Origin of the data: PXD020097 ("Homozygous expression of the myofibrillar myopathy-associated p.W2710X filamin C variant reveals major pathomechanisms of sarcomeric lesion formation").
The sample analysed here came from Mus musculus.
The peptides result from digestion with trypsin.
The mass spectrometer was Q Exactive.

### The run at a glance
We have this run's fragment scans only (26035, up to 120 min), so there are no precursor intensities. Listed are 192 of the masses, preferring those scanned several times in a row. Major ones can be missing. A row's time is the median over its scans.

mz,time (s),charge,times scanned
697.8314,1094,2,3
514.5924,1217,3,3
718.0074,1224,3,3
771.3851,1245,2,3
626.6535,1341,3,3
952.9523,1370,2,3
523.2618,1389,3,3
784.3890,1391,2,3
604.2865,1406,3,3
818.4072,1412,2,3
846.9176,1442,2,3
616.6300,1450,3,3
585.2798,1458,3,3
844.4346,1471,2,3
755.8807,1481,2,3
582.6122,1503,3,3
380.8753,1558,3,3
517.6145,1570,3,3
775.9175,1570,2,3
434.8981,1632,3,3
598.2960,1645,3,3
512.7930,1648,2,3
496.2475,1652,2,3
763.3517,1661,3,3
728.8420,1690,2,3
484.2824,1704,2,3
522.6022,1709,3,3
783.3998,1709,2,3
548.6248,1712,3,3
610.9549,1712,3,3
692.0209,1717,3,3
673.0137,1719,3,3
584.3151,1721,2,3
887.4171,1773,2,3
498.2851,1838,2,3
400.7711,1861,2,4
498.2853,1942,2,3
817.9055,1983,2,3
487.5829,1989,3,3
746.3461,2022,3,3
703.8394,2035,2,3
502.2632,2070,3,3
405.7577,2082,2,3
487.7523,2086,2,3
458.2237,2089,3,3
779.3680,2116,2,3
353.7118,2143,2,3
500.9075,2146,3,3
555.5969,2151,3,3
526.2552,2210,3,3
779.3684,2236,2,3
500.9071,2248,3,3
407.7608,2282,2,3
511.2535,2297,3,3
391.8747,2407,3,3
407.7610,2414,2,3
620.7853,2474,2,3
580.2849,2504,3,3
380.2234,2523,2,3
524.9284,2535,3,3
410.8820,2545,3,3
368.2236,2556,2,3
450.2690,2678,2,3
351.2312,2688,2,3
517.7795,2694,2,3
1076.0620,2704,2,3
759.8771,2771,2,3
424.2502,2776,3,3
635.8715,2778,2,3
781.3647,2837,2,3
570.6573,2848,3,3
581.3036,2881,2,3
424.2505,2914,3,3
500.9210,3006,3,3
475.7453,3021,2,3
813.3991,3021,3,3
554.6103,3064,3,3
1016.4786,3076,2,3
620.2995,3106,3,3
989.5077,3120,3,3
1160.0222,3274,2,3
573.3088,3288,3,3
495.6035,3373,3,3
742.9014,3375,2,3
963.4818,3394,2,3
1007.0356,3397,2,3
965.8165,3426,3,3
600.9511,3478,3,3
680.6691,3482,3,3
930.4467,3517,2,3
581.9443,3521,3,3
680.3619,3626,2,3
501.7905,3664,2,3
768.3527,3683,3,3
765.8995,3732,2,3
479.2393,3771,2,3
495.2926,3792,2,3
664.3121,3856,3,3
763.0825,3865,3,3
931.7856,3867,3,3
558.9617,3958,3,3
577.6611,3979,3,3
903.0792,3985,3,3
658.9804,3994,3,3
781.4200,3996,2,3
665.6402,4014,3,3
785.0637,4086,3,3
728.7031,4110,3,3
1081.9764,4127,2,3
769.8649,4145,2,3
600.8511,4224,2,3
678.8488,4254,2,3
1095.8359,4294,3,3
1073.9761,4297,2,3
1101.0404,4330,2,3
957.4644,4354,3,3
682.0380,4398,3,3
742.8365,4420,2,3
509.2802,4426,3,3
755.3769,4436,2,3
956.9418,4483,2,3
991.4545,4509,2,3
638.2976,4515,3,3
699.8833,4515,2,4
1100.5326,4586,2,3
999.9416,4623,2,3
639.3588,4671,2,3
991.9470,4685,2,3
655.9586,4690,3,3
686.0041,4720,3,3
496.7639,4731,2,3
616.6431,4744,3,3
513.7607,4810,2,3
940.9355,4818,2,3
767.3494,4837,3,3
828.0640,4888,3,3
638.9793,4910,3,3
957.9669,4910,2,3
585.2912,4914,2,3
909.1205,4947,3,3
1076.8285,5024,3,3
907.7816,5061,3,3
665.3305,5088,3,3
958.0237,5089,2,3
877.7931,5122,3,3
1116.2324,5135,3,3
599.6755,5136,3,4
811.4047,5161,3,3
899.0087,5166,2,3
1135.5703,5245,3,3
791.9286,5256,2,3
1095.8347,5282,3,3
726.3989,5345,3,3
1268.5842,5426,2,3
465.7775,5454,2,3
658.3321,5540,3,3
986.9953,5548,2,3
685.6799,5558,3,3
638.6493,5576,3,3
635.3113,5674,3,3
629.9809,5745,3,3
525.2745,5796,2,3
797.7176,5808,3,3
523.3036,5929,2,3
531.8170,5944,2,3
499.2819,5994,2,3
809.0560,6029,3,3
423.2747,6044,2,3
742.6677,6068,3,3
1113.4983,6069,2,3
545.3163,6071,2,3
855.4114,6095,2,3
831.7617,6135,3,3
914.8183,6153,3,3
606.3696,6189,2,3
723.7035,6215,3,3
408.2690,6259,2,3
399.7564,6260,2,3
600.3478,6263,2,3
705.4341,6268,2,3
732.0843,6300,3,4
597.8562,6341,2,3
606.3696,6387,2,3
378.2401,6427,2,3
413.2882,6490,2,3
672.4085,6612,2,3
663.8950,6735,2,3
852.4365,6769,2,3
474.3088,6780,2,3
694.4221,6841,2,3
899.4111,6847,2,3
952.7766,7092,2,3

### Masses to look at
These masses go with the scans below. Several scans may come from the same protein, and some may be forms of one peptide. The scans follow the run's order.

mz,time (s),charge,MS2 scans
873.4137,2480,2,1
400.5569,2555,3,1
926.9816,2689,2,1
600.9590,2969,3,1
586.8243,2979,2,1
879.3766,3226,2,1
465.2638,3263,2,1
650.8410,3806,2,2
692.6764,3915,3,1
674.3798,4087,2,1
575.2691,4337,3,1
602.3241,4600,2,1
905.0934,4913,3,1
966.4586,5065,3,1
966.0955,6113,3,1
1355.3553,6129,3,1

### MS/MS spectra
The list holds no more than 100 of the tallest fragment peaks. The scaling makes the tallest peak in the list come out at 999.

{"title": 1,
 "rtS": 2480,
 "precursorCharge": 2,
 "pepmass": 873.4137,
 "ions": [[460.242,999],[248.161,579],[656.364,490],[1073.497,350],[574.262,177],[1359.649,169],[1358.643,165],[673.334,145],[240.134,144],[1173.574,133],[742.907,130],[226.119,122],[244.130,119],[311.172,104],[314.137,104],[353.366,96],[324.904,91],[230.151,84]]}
Labelled peaks:
* 248.16 = y2 +TK
* 460.24 = y4 +PD
* 656.36 = y6 +PV
* 1073.50 = y10
* 1358.64 = y12 +WV
* 574.26 = b5
* 673.33 = b6 +V
* 230.15 = y2-H2O
* 244.13 = internal-DK
* 314.14 = internal-PDT
* 1359.65 = y12 M+1
Likeliest peptide: GSDKWVAC(+57.02)GEPVPDTK
P(correct): 90%
Also possible: none
From: Titin (Ttn, A2ASS6)

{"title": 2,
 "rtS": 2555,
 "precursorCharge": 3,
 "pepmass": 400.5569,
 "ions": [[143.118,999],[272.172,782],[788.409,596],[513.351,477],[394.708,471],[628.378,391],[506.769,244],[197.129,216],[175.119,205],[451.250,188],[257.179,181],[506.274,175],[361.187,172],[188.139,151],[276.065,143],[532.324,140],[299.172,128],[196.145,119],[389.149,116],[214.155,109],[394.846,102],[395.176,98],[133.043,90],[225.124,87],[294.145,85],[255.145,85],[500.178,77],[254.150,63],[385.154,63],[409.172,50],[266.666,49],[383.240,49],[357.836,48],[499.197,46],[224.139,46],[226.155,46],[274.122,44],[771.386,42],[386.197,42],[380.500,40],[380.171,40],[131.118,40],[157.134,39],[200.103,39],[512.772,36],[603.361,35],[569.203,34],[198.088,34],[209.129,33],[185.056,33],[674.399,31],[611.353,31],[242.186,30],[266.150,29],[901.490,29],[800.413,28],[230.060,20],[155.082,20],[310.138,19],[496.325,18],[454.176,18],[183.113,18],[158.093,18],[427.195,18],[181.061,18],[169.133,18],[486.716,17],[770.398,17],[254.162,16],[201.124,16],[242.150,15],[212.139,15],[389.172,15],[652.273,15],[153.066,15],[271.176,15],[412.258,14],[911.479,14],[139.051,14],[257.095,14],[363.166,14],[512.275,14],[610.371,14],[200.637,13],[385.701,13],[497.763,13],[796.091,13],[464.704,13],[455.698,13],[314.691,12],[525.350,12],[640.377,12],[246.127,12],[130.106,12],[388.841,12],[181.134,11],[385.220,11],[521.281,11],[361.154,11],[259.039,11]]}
Labelled peaks:
* 175.12 = y1 +R
* 272.17 = y2 +P
* 200.64 = y3++ +K
* 513.35 = y4 +I
* 257.18 = y4++
* 628.38 = y5 +D
* 314.69 = y5++
* 788.41 = y6 +C(+57.02)
* 394.71 = y6++
* 901.49 = y7 +I
* 451.25 = y7++
* 299.17 = b2 +(+57.02)-LQ
* 412.26 = b3 +I
* 158.09 = y1-NH3
* 254.16 = y2-H2O
* 255.15 = y2-NH3
* 383.24 = y3-NH3
* 496.33 = y4-NH3
* 610.37 = y5-H2O
* 611.35 = y5-NH3
* 770.40 = y6-H2O
* 771.39 = y6-NH3
* 385.70 = y6-H2O++
* 386.20 = y6-NH3++
* 506.27 = y8-H2O++
* 506.77 = y8-NH3++
* 143.12 = a1
* 271.18 = a2
* 214.16 = internal-QI-CO
* 226.16 = internal-KP
* 242.15 = internal-QI
* 242.19 = internal-IK
* 246.13 = internal-IC(+57.02)-CO
* 274.12 = internal-IC(+57.02)
* 276.07 = internal-C(+57.02)D
* 389.15 = internal-IC(+57.02)D
* 133.04 = imm. C(cam)
Likeliest peptide: (+57.02)-LQIC(+57.02)DIKPR
P(correct): 75%
Also possible: none
From: Titin (Ttn, A2ASS6), if the peptide is right

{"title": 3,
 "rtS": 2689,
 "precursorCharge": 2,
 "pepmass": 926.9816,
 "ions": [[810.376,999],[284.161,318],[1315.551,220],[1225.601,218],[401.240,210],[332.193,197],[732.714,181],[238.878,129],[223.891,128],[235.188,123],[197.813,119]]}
Labelled peaks:
* 332.19 = y4
* 810.38 = y8
* 1225.60 = y11 +WTK
* 401.24 = b4
* 284.16 = b3-H2O
Likeliest peptide: TSLVLNWTKPEHDGGAK
P(correct): 90%
Also possible: none
From: Titin (Ttn, A2ASS6)

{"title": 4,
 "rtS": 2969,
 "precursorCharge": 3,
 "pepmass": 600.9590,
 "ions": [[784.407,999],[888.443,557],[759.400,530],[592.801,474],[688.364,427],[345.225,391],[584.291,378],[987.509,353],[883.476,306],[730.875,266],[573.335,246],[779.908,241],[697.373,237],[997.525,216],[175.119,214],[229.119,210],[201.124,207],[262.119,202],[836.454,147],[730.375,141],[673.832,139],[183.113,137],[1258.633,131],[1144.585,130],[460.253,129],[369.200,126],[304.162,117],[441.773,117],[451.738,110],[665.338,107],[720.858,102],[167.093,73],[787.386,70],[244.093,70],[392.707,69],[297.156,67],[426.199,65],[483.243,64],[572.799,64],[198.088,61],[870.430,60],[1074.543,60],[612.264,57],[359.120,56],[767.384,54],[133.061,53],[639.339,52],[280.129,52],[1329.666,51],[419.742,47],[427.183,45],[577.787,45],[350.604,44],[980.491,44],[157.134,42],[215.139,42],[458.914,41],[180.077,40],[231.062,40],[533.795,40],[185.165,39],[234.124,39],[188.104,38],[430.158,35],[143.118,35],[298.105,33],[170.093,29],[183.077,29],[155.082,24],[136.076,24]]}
Labelled peaks:
* 175.12 = y1 +R
* 369.20 = y2 +H(+57.02)
* 483.24 = y3 +N
* 584.29 = y4 +T
* 697.37 = y5 +L
* 784.41 = y6 +S
* 392.71 = y6++
* 883.48 = y7 +V
* 997.53 = y8 +N
* 1144.59 = y9 +F
* 572.80 = y9++
* 1258.63 = y10 +N
* 1329.67 = y11 +A
* 665.34 = y11++
* 229.12 = b2 +LD
* 767.38 = y6-NH3
* 980.49 = y8-NH3
* 720.86 = y12-NH3++
* 201.12 = a2
* 359.12 = internal-DDQ
* 430.16 = internal-DDQA
Likeliest peptide: LDDQANFNVSLTNH(+57.02)R
P(correct): 90%
Also possible: none
From: Titin (Ttn, A2ASS6)

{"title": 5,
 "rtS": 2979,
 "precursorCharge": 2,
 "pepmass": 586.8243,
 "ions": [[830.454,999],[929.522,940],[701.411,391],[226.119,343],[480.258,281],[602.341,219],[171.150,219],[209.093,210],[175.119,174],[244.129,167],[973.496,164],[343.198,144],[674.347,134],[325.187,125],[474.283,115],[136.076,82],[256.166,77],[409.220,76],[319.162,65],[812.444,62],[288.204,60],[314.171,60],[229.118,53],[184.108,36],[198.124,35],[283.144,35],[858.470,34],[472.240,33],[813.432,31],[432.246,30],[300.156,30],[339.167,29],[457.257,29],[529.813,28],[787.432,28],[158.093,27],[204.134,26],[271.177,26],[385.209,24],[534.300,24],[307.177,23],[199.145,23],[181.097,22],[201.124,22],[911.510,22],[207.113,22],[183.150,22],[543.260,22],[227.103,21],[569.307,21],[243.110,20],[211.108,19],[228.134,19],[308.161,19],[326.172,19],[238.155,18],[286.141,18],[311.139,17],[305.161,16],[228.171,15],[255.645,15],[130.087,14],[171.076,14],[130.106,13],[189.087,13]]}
Labelled peaks:
* 175.12 = y1 +R
* 288.20 = y2 +L
* 474.28 = y3 +W
* 602.34 = y4 +Q
* 701.41 = y5 +V
* 830.45 = y6 +E
* 929.52 = y7 +V
* 244.13 = b2 +DK
* 343.20 = b3 +V
* 472.24 = b4 +E
* 158.09 = y1-NH3
* 271.18 = y2-NH3
* 457.26 = y3-NH3
* 812.44 = y6-H2O
* 813.43 = y6-NH3
* 911.51 = y7-H2O
* 226.12 = b2-H2O
* 227.10 = b2-NH3
* 325.19 = b3-H2O
* 326.17 = b3-NH3
* 201.12 = internal-VE-CO
* 211.11 = internal-VE-H2O
* 228.13 = internal-VQ
* 228.17 = internal-KV
* 229.12 = internal-VE
* 543.26 = internal-EVQW
Likeliest peptide: DKVEVQWLR
P(correct): 99%
Also possible: none
From: Titin (Ttn, A2ASS6)

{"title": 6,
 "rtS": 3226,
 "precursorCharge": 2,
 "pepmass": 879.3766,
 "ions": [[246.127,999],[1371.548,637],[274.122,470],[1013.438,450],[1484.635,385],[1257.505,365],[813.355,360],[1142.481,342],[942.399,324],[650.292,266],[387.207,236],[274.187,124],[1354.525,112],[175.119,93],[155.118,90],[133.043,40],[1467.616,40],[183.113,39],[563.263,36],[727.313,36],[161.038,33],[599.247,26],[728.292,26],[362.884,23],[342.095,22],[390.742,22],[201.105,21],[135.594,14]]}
Labelled peaks:
* 175.12 = y1 +R
* 274.19 = y2 +V
* 563.26 = y4 +C(+57.02)E
* 650.29 = y5 +S
* 813.36 = y6 +Y
* 942.40 = y7 +E
* 1013.44 = y8 +A
* 1142.48 = y9 +E
* 1257.51 = y10 +D
* 1371.55 = y11 +N
* 1484.64 = y12 +L
* 274.12 = b2 +C(+57.02)L
* 387.21 = b3 +L
* 1354.53 = y11-NH3
* 1467.62 = y12-NH3
* 599.25 = b5-NH3
* 727.31 = b6-H2O
* 728.29 = b6-NH3
* 133.04 = a1
* 246.13 = a2
Likeliest peptide: C(+57.02)LLNDEAEYSC(+57.02)EVR
P(correct): 99%
Also possible: none
From: Titin (Ttn, A2ASS6)

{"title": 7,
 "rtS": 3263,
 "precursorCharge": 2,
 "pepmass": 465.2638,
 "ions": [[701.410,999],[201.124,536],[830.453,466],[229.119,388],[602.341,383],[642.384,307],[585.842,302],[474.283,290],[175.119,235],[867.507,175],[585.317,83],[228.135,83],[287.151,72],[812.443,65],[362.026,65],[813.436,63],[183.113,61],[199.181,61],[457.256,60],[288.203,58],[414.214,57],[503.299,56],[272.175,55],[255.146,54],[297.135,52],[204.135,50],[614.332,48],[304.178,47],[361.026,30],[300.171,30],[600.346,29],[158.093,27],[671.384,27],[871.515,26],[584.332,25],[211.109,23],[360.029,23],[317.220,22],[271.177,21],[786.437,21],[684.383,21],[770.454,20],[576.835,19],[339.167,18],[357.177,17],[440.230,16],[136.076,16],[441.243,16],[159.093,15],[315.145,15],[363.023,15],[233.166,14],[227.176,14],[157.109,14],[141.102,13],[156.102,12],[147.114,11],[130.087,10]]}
Against scan 5, this peptide measures about 243.12 Da lighter. Recurring here: that scan's y1, y2, y3, y4, y5 and y6. Shifted by that mass: that scan's b4 to 229.12 (b2 here).
Labelled peaks:
* 175.12 = y1 +R
* 288.20 = y2 +L
* 474.28 = y3 +W
* 602.34 = y4 +Q
* 701.41 = y5 +V
* 830.45 = y6 +E
* 229.12 = b2 +VE
* 157.11 = y1-H2O
* 158.09 = y1-NH3
* 271.18 = y2-NH3
* 457.26 = y3-NH3
* 584.33 = y4-H2O
* 585.32 = y4-NH3
* 684.38 = y5-NH3
* 812.44 = y6-H2O
* 211.11 = b2-H2O
* 201.12 = a2
* 228.14 = internal-VQ
* 272.18 = internal-WL-CO
* 287.15 = internal-QW-CO
* 300.17 = internal-WL
* 315.15 = internal-QW
* 339.17 = internal-EVQ-H2O
* 357.18 = internal-EVQ
* 414.21 = internal-VQW
* 159.09 = imm. W
Likeliest peptide: VEVQWLR
P(correct): 99%
Also possible: none
From: Titin (Ttn, A2ASS6)

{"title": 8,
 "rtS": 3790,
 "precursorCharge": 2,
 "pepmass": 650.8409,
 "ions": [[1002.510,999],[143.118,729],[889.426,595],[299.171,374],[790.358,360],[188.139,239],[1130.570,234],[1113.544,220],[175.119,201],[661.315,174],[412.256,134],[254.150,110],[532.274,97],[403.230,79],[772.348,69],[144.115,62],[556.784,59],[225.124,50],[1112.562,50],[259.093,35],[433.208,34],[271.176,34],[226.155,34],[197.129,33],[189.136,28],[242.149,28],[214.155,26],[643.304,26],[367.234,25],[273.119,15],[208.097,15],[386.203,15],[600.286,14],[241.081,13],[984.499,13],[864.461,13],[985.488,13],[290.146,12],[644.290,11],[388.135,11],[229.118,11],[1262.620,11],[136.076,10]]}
Labelled peaks:
* 175.12 = y1 +R
* 403.23 = y3 +DL
* 532.27 = y4 +E
* 661.32 = y5 +E
* 790.36 = y6 +E
* 889.43 = y7 +V
* 1002.51 = y8 +I
* 299.17 = b3 +ANL
* 412.26 = b4 +I
* 386.20 = y3-NH3
* 643.30 = y5-H2O
* 644.29 = y5-NH3
* 772.35 = y6-H2O
* 984.50 = y8-H2O
* 985.49 = y8-NH3
* 271.18 = a3
* 229.12 = internal-VE
* 241.08 = internal-EE-H2O
* 259.09 = internal-EE
* 388.14 = internal-EEE
Likeliest peptide: ANLIVEEEDLR
P(correct): 98%
Also possible: none
From: Titin (Ttn, A2ASS6)

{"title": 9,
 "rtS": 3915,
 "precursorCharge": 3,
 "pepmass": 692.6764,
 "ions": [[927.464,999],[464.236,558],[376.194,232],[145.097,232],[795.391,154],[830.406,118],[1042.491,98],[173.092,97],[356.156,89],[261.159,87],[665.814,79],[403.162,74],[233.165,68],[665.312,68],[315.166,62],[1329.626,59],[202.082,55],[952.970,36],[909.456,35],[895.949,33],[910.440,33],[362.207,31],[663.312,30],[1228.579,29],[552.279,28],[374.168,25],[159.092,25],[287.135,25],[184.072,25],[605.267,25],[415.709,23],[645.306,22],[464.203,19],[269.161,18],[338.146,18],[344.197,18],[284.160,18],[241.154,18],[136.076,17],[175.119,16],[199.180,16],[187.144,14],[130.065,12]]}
Labelled peaks:
* 175.12 = y1 +R
* 376.19 = y4 +GGS
* 605.27 = y6 +ND
* 830.41 = y8 +PK
* 415.71 = y8++
* 927.46 = y9 +P
* 464.24 = y9++
* 1042.49 = y10 +D
* 1228.58 = y11 +W
* 1329.63 = y12 +T
* 665.31 = y12++
* 795.39 = y14++ +FL
* 173.09 = b2 +TA
* 287.14 = b3 +N
* 374.17 = b4 +S
* 909.46 = y9-H2O
* 910.44 = y9-NH3
* 356.16 = b4-H2O
* 145.10 = a2
* 184.07 = internal-NS-H2O
* 202.08 = internal-NS
* 233.17 = internal-IF-CO
* 261.16 = internal-IF
* 315.17 = internal-NSI
* 344.20 = internal-FLT-H2O
* 362.21 = internal-FLT
* 403.16 = internal-TWD
* 552.28 = internal-PPKND
* 159.09 = imm. W
* 665.81 = y12++ M+1
Likeliest peptide: TANSIFLTWDPPKNDGGSR
P(correct): 99%
Also possible: none
From: Titin (Ttn, A2ASS6)

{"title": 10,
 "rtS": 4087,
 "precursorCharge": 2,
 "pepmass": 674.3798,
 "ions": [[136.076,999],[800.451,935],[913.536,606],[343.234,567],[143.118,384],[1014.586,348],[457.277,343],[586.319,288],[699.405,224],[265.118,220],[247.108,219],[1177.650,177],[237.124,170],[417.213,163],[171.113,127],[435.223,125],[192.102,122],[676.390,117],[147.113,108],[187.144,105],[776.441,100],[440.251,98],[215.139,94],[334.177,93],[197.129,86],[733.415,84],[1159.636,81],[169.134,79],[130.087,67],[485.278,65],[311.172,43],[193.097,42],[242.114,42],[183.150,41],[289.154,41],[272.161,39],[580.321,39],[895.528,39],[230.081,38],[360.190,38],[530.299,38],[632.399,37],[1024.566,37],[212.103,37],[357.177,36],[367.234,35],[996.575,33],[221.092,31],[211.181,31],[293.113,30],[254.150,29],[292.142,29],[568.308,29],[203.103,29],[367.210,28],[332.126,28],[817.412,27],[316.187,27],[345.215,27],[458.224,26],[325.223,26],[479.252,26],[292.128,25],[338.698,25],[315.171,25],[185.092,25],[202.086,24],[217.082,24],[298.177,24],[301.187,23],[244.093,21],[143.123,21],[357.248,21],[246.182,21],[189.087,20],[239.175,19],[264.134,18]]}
Labelled peaks:
* 147.11 = y1 +K
* 246.18 = y2 +V
* 343.23 = y3 +P
* 457.28 = y4 +N
* 586.32 = y5 +E
* 699.41 = y6 +L
* 800.45 = y7 +T
* 913.54 = y8 +L
* 1014.59 = y9 +T
* 1177.65 = y10 +Y
* 171.11 = b2 +GI
* 334.18 = b3 +Y
* 435.22 = b4 +T
* 130.09 = y1-NH3
* 325.22 = y3-H2O
* 440.25 = y4-NH3
* 568.31 = y5-H2O
* 895.53 = y8-H2O
* 996.58 = y9-H2O
* 1159.64 = y10-H2O
* 580.32 = y10-H2O++
* 417.21 = b4-H2O
* 530.30 = b5-H2O
* 143.12 = a2
* 169.13 = internal-PV-CO
* 187.14 = internal-TL-CO
* 197.13 = internal-PV
* 212.10 = internal-NP
* 215.14 = internal-TL
* 237.12 = internal-YT-CO
* 244.09 = internal-EN
* 247.11 = internal-YT-H2O
* 265.12 = internal-YT
* 298.18 = internal-TLT-H2O
* 311.17 = internal-NPV
* 316.19 = internal-TLT
* 357.18 = internal-LEN
* 458.22 = internal-TLEN
* 479.25 = internal-YTLT
* 136.08 = imm. Y
Likeliest peptide: GIYTLTLENPVK
P(correct): 99%
Also possible: none
From: Titin (Ttn, A2ASS6)

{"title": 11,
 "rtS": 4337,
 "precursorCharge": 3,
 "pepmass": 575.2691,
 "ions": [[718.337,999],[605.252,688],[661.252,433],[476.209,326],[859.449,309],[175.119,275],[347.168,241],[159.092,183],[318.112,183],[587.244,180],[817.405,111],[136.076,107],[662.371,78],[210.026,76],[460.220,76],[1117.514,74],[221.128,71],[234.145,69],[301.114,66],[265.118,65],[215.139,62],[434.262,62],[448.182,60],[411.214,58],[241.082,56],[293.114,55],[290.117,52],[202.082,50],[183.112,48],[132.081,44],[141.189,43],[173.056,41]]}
Labelled peaks:
* 175.12 = y1 +R
* 347.17 = y3 +GD
* 476.21 = y4 +E
* 605.25 = y5 +E
* 718.34 = y6 +L
* 817.41 = y7 +V
* 1117.51 = y10 +GDQ
* 460.22 = b4
* 587.24 = y5-H2O
* 173.06 = internal-GD
* 301.11 = internal-GDQ
* 448.18 = internal-FGDQ
* 159.09 = imm. W
Likeliest peptide: ATWTFGDQVLEEGDR
P(correct): 99%
Also possible: none
From: Titin (Ttn, A2ASS6)

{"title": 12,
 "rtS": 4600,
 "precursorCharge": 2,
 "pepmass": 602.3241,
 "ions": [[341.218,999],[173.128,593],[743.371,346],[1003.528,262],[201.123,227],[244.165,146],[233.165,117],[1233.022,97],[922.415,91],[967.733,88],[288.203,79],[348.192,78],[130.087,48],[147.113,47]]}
Labelled peaks:
* 147.11 = y1 +K
* 244.17 = y2 +P
* 341.22 = y3 +P
* 743.37 = y6 +TWD
* 1003.53 = y8 +FL
* 201.12 = b2 +SI
* 348.19 = b3 +F
* 130.09 = y1-NH3
* 173.13 = a2
Likeliest peptide: SIFLTWDPPK
P(correct): 99%
Also possible: none
From: Titin (Ttn, A2ASS6)

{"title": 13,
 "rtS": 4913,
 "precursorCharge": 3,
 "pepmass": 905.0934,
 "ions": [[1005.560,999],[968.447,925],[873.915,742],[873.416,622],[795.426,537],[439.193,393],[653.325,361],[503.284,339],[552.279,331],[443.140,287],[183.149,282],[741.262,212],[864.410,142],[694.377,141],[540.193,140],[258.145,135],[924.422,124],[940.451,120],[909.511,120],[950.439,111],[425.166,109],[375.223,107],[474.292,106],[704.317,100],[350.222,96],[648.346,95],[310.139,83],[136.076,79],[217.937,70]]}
Labelled peaks:
* 375.22 = y3 +VEK
* 474.29 = y4 +V
* 694.38 = y6 +GY
* 795.43 = y7 +T
* 1005.56 = y9 +PL
* 503.28 = y9++
* 873.42 = y17++
* 439.19 = b4
* 552.28 = b5 +L
* 653.33 = b6 +T
* 968.45 = b8 +WE
* 258.15 = y2-H2O
* 864.41 = y17-H2O++
* 950.44 = b8-H2O
* 940.45 = a8
* 310.14 = internal-PPD
* 425.17 = internal-PPDD
* 443.14 = internal-PDDD
* 540.19 = internal-PPDDD
* 136.08 = imm. Y
* 873.92 = y17++ M+1
Likeliest peptide: DSVHLTWEPPDDDGGSPLTGYVVEK
P(correct): 90%
Also possible: none
From: Titin (Ttn, A2ASS6)

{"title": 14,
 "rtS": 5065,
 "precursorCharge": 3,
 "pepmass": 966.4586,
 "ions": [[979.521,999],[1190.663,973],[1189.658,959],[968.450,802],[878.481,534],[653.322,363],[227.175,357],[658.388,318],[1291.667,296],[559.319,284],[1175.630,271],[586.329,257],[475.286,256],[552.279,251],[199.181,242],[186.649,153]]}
Labelled peaks:
* 559.32 = y4
* 658.39 = y5 +V
* 878.48 = y7 +GY
* 979.52 = y8 +T
* 1189.66 = y10 +PL
* 552.28 = b5
* 653.32 = b6 +T
* 968.45 = b8 +WE
* 586.33 = y10-H2O++
* 1190.66 = y10 M+1
Likeliest peptide: DSVHLTWEPPDDDGGSPLTGYVVEK(+27.99)R
P(correct): 40%
Also possible: none
From: Titin (Ttn, A2ASS6), if the peptide is right

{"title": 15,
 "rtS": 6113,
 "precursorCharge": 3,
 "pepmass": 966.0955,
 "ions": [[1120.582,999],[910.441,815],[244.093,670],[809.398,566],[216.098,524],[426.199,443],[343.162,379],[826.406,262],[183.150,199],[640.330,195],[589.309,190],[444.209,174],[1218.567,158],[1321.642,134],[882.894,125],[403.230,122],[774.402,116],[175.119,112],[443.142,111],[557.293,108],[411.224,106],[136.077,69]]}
Labelled peaks:
* 175.12 = y1 +R
* 403.23 = y3 +VE
* 589.31 = y4 +W
* 809.40 = y6 +GY
* 910.44 = y7 +T
* 1120.58 = y9 +PI
* 244.09 = b2 +(+57.02)-DA
* 343.16 = b3 +V
* 444.21 = b4 +T
* 557.29 = b5 +L
* 426.20 = b4-H2O
* 640.33 = b6-H2O
* 826.41 = b7-H2O
* 216.10 = a2
* 443.14 = internal-PDDD
* 136.08 = imm. Y
Likeliest peptide: (+57.02)-DAVTLTWC(+57.02)EPDDDGGSPITGYWVER
P(correct): 40%
Also possible: none
From: Titin (Ttn, A2ASS6), if the peptide is right

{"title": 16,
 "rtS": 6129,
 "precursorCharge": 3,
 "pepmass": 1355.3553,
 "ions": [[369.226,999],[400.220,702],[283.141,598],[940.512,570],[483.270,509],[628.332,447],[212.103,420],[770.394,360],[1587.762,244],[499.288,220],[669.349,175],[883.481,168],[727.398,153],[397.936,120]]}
Labelled peaks:
* 369.23 = y3 +PPR
* 483.27 = y4 +N
* 669.35 = y5 +W
* 770.39 = y6 +T
* 883.48 = y7 +L
* 1587.76 = y13
* 400.22 = b4
* 499.29 = b5 +V
* 628.33 = b6 +E
* 727.40 = b7 +V
* 940.51 = b9 +NV
* 212.10 = b2-H2O
* 283.14 = b3-H2O
Likeliest peptide: (+57.02)-ATAVVEVNVLDKPGPPAAFDITDVTNESC(+57.02)LLTWNPPR
P(correct): 40%
Also possible: none
From: Titin (Ttn, A2ASS6), if the peptide is right

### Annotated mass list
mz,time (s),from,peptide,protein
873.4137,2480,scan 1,GSDKWVAC(+57.02)GEPVPDTK,Ttn
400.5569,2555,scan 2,(+57.02)-LQIC(+57.02)DIKPR (uncertain),"Ttn, if the peptide is right"
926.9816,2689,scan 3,TSLVLNWTKPEHDGGAK,Ttn
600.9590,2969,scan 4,LDDQANFNVSLTNH(+57.02)R,Ttn
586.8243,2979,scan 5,DKVEVQWLR,Ttn
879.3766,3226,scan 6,C(+57.02)LLNDEAEYSC(+57.02)EVR,Ttn
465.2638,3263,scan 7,VEVQWLR,Ttn
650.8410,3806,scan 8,ANLIVEEEDLR,Ttn
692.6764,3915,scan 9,TANSIFLTWDPPKNDGGSR,Ttn
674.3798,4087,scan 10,GIYTLTLENPVK,Ttn
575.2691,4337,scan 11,ATWTFGDQVLEEGDR,Ttn
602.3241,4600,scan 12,SIFLTWDPPK,Ttn
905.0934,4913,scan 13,DSVHLTWEPPDDDGGSPLTGYVVEK,Ttn
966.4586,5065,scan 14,DSVHLTWEPPDDDGGSPLTGYVVEK(+27.99)R (only a guess),"Ttn, if the peptide is right"
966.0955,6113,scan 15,(+57.02)-DAVTLTWC(+57.02)EPDDDGGSPITGYWVER (only a guess),"Ttn, if the peptide is right"
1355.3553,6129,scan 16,(+57.02)-ATAVVEVNVLDKPGPPAAFDITDVTNESC(+57.02)LLTWNPPR (only a guess),"Ttn, if the peptide is right"

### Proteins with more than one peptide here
- Scans 1, 3, 4, 5, 6, 7, 8, 9, 10, 11, 12 and 13: 12 peptides of Titin (Ttn, A2ASS6). These scans cover residues 14224-14237, 14492-14506, 14514-14524, 14727-14735, 15215-15229, 15252-15263, 15291-15315, 15389-15407, 15419-15434 and 15787-15803 of its 35213 residues. Scans 2, 14, 15 and 16 may belong here too.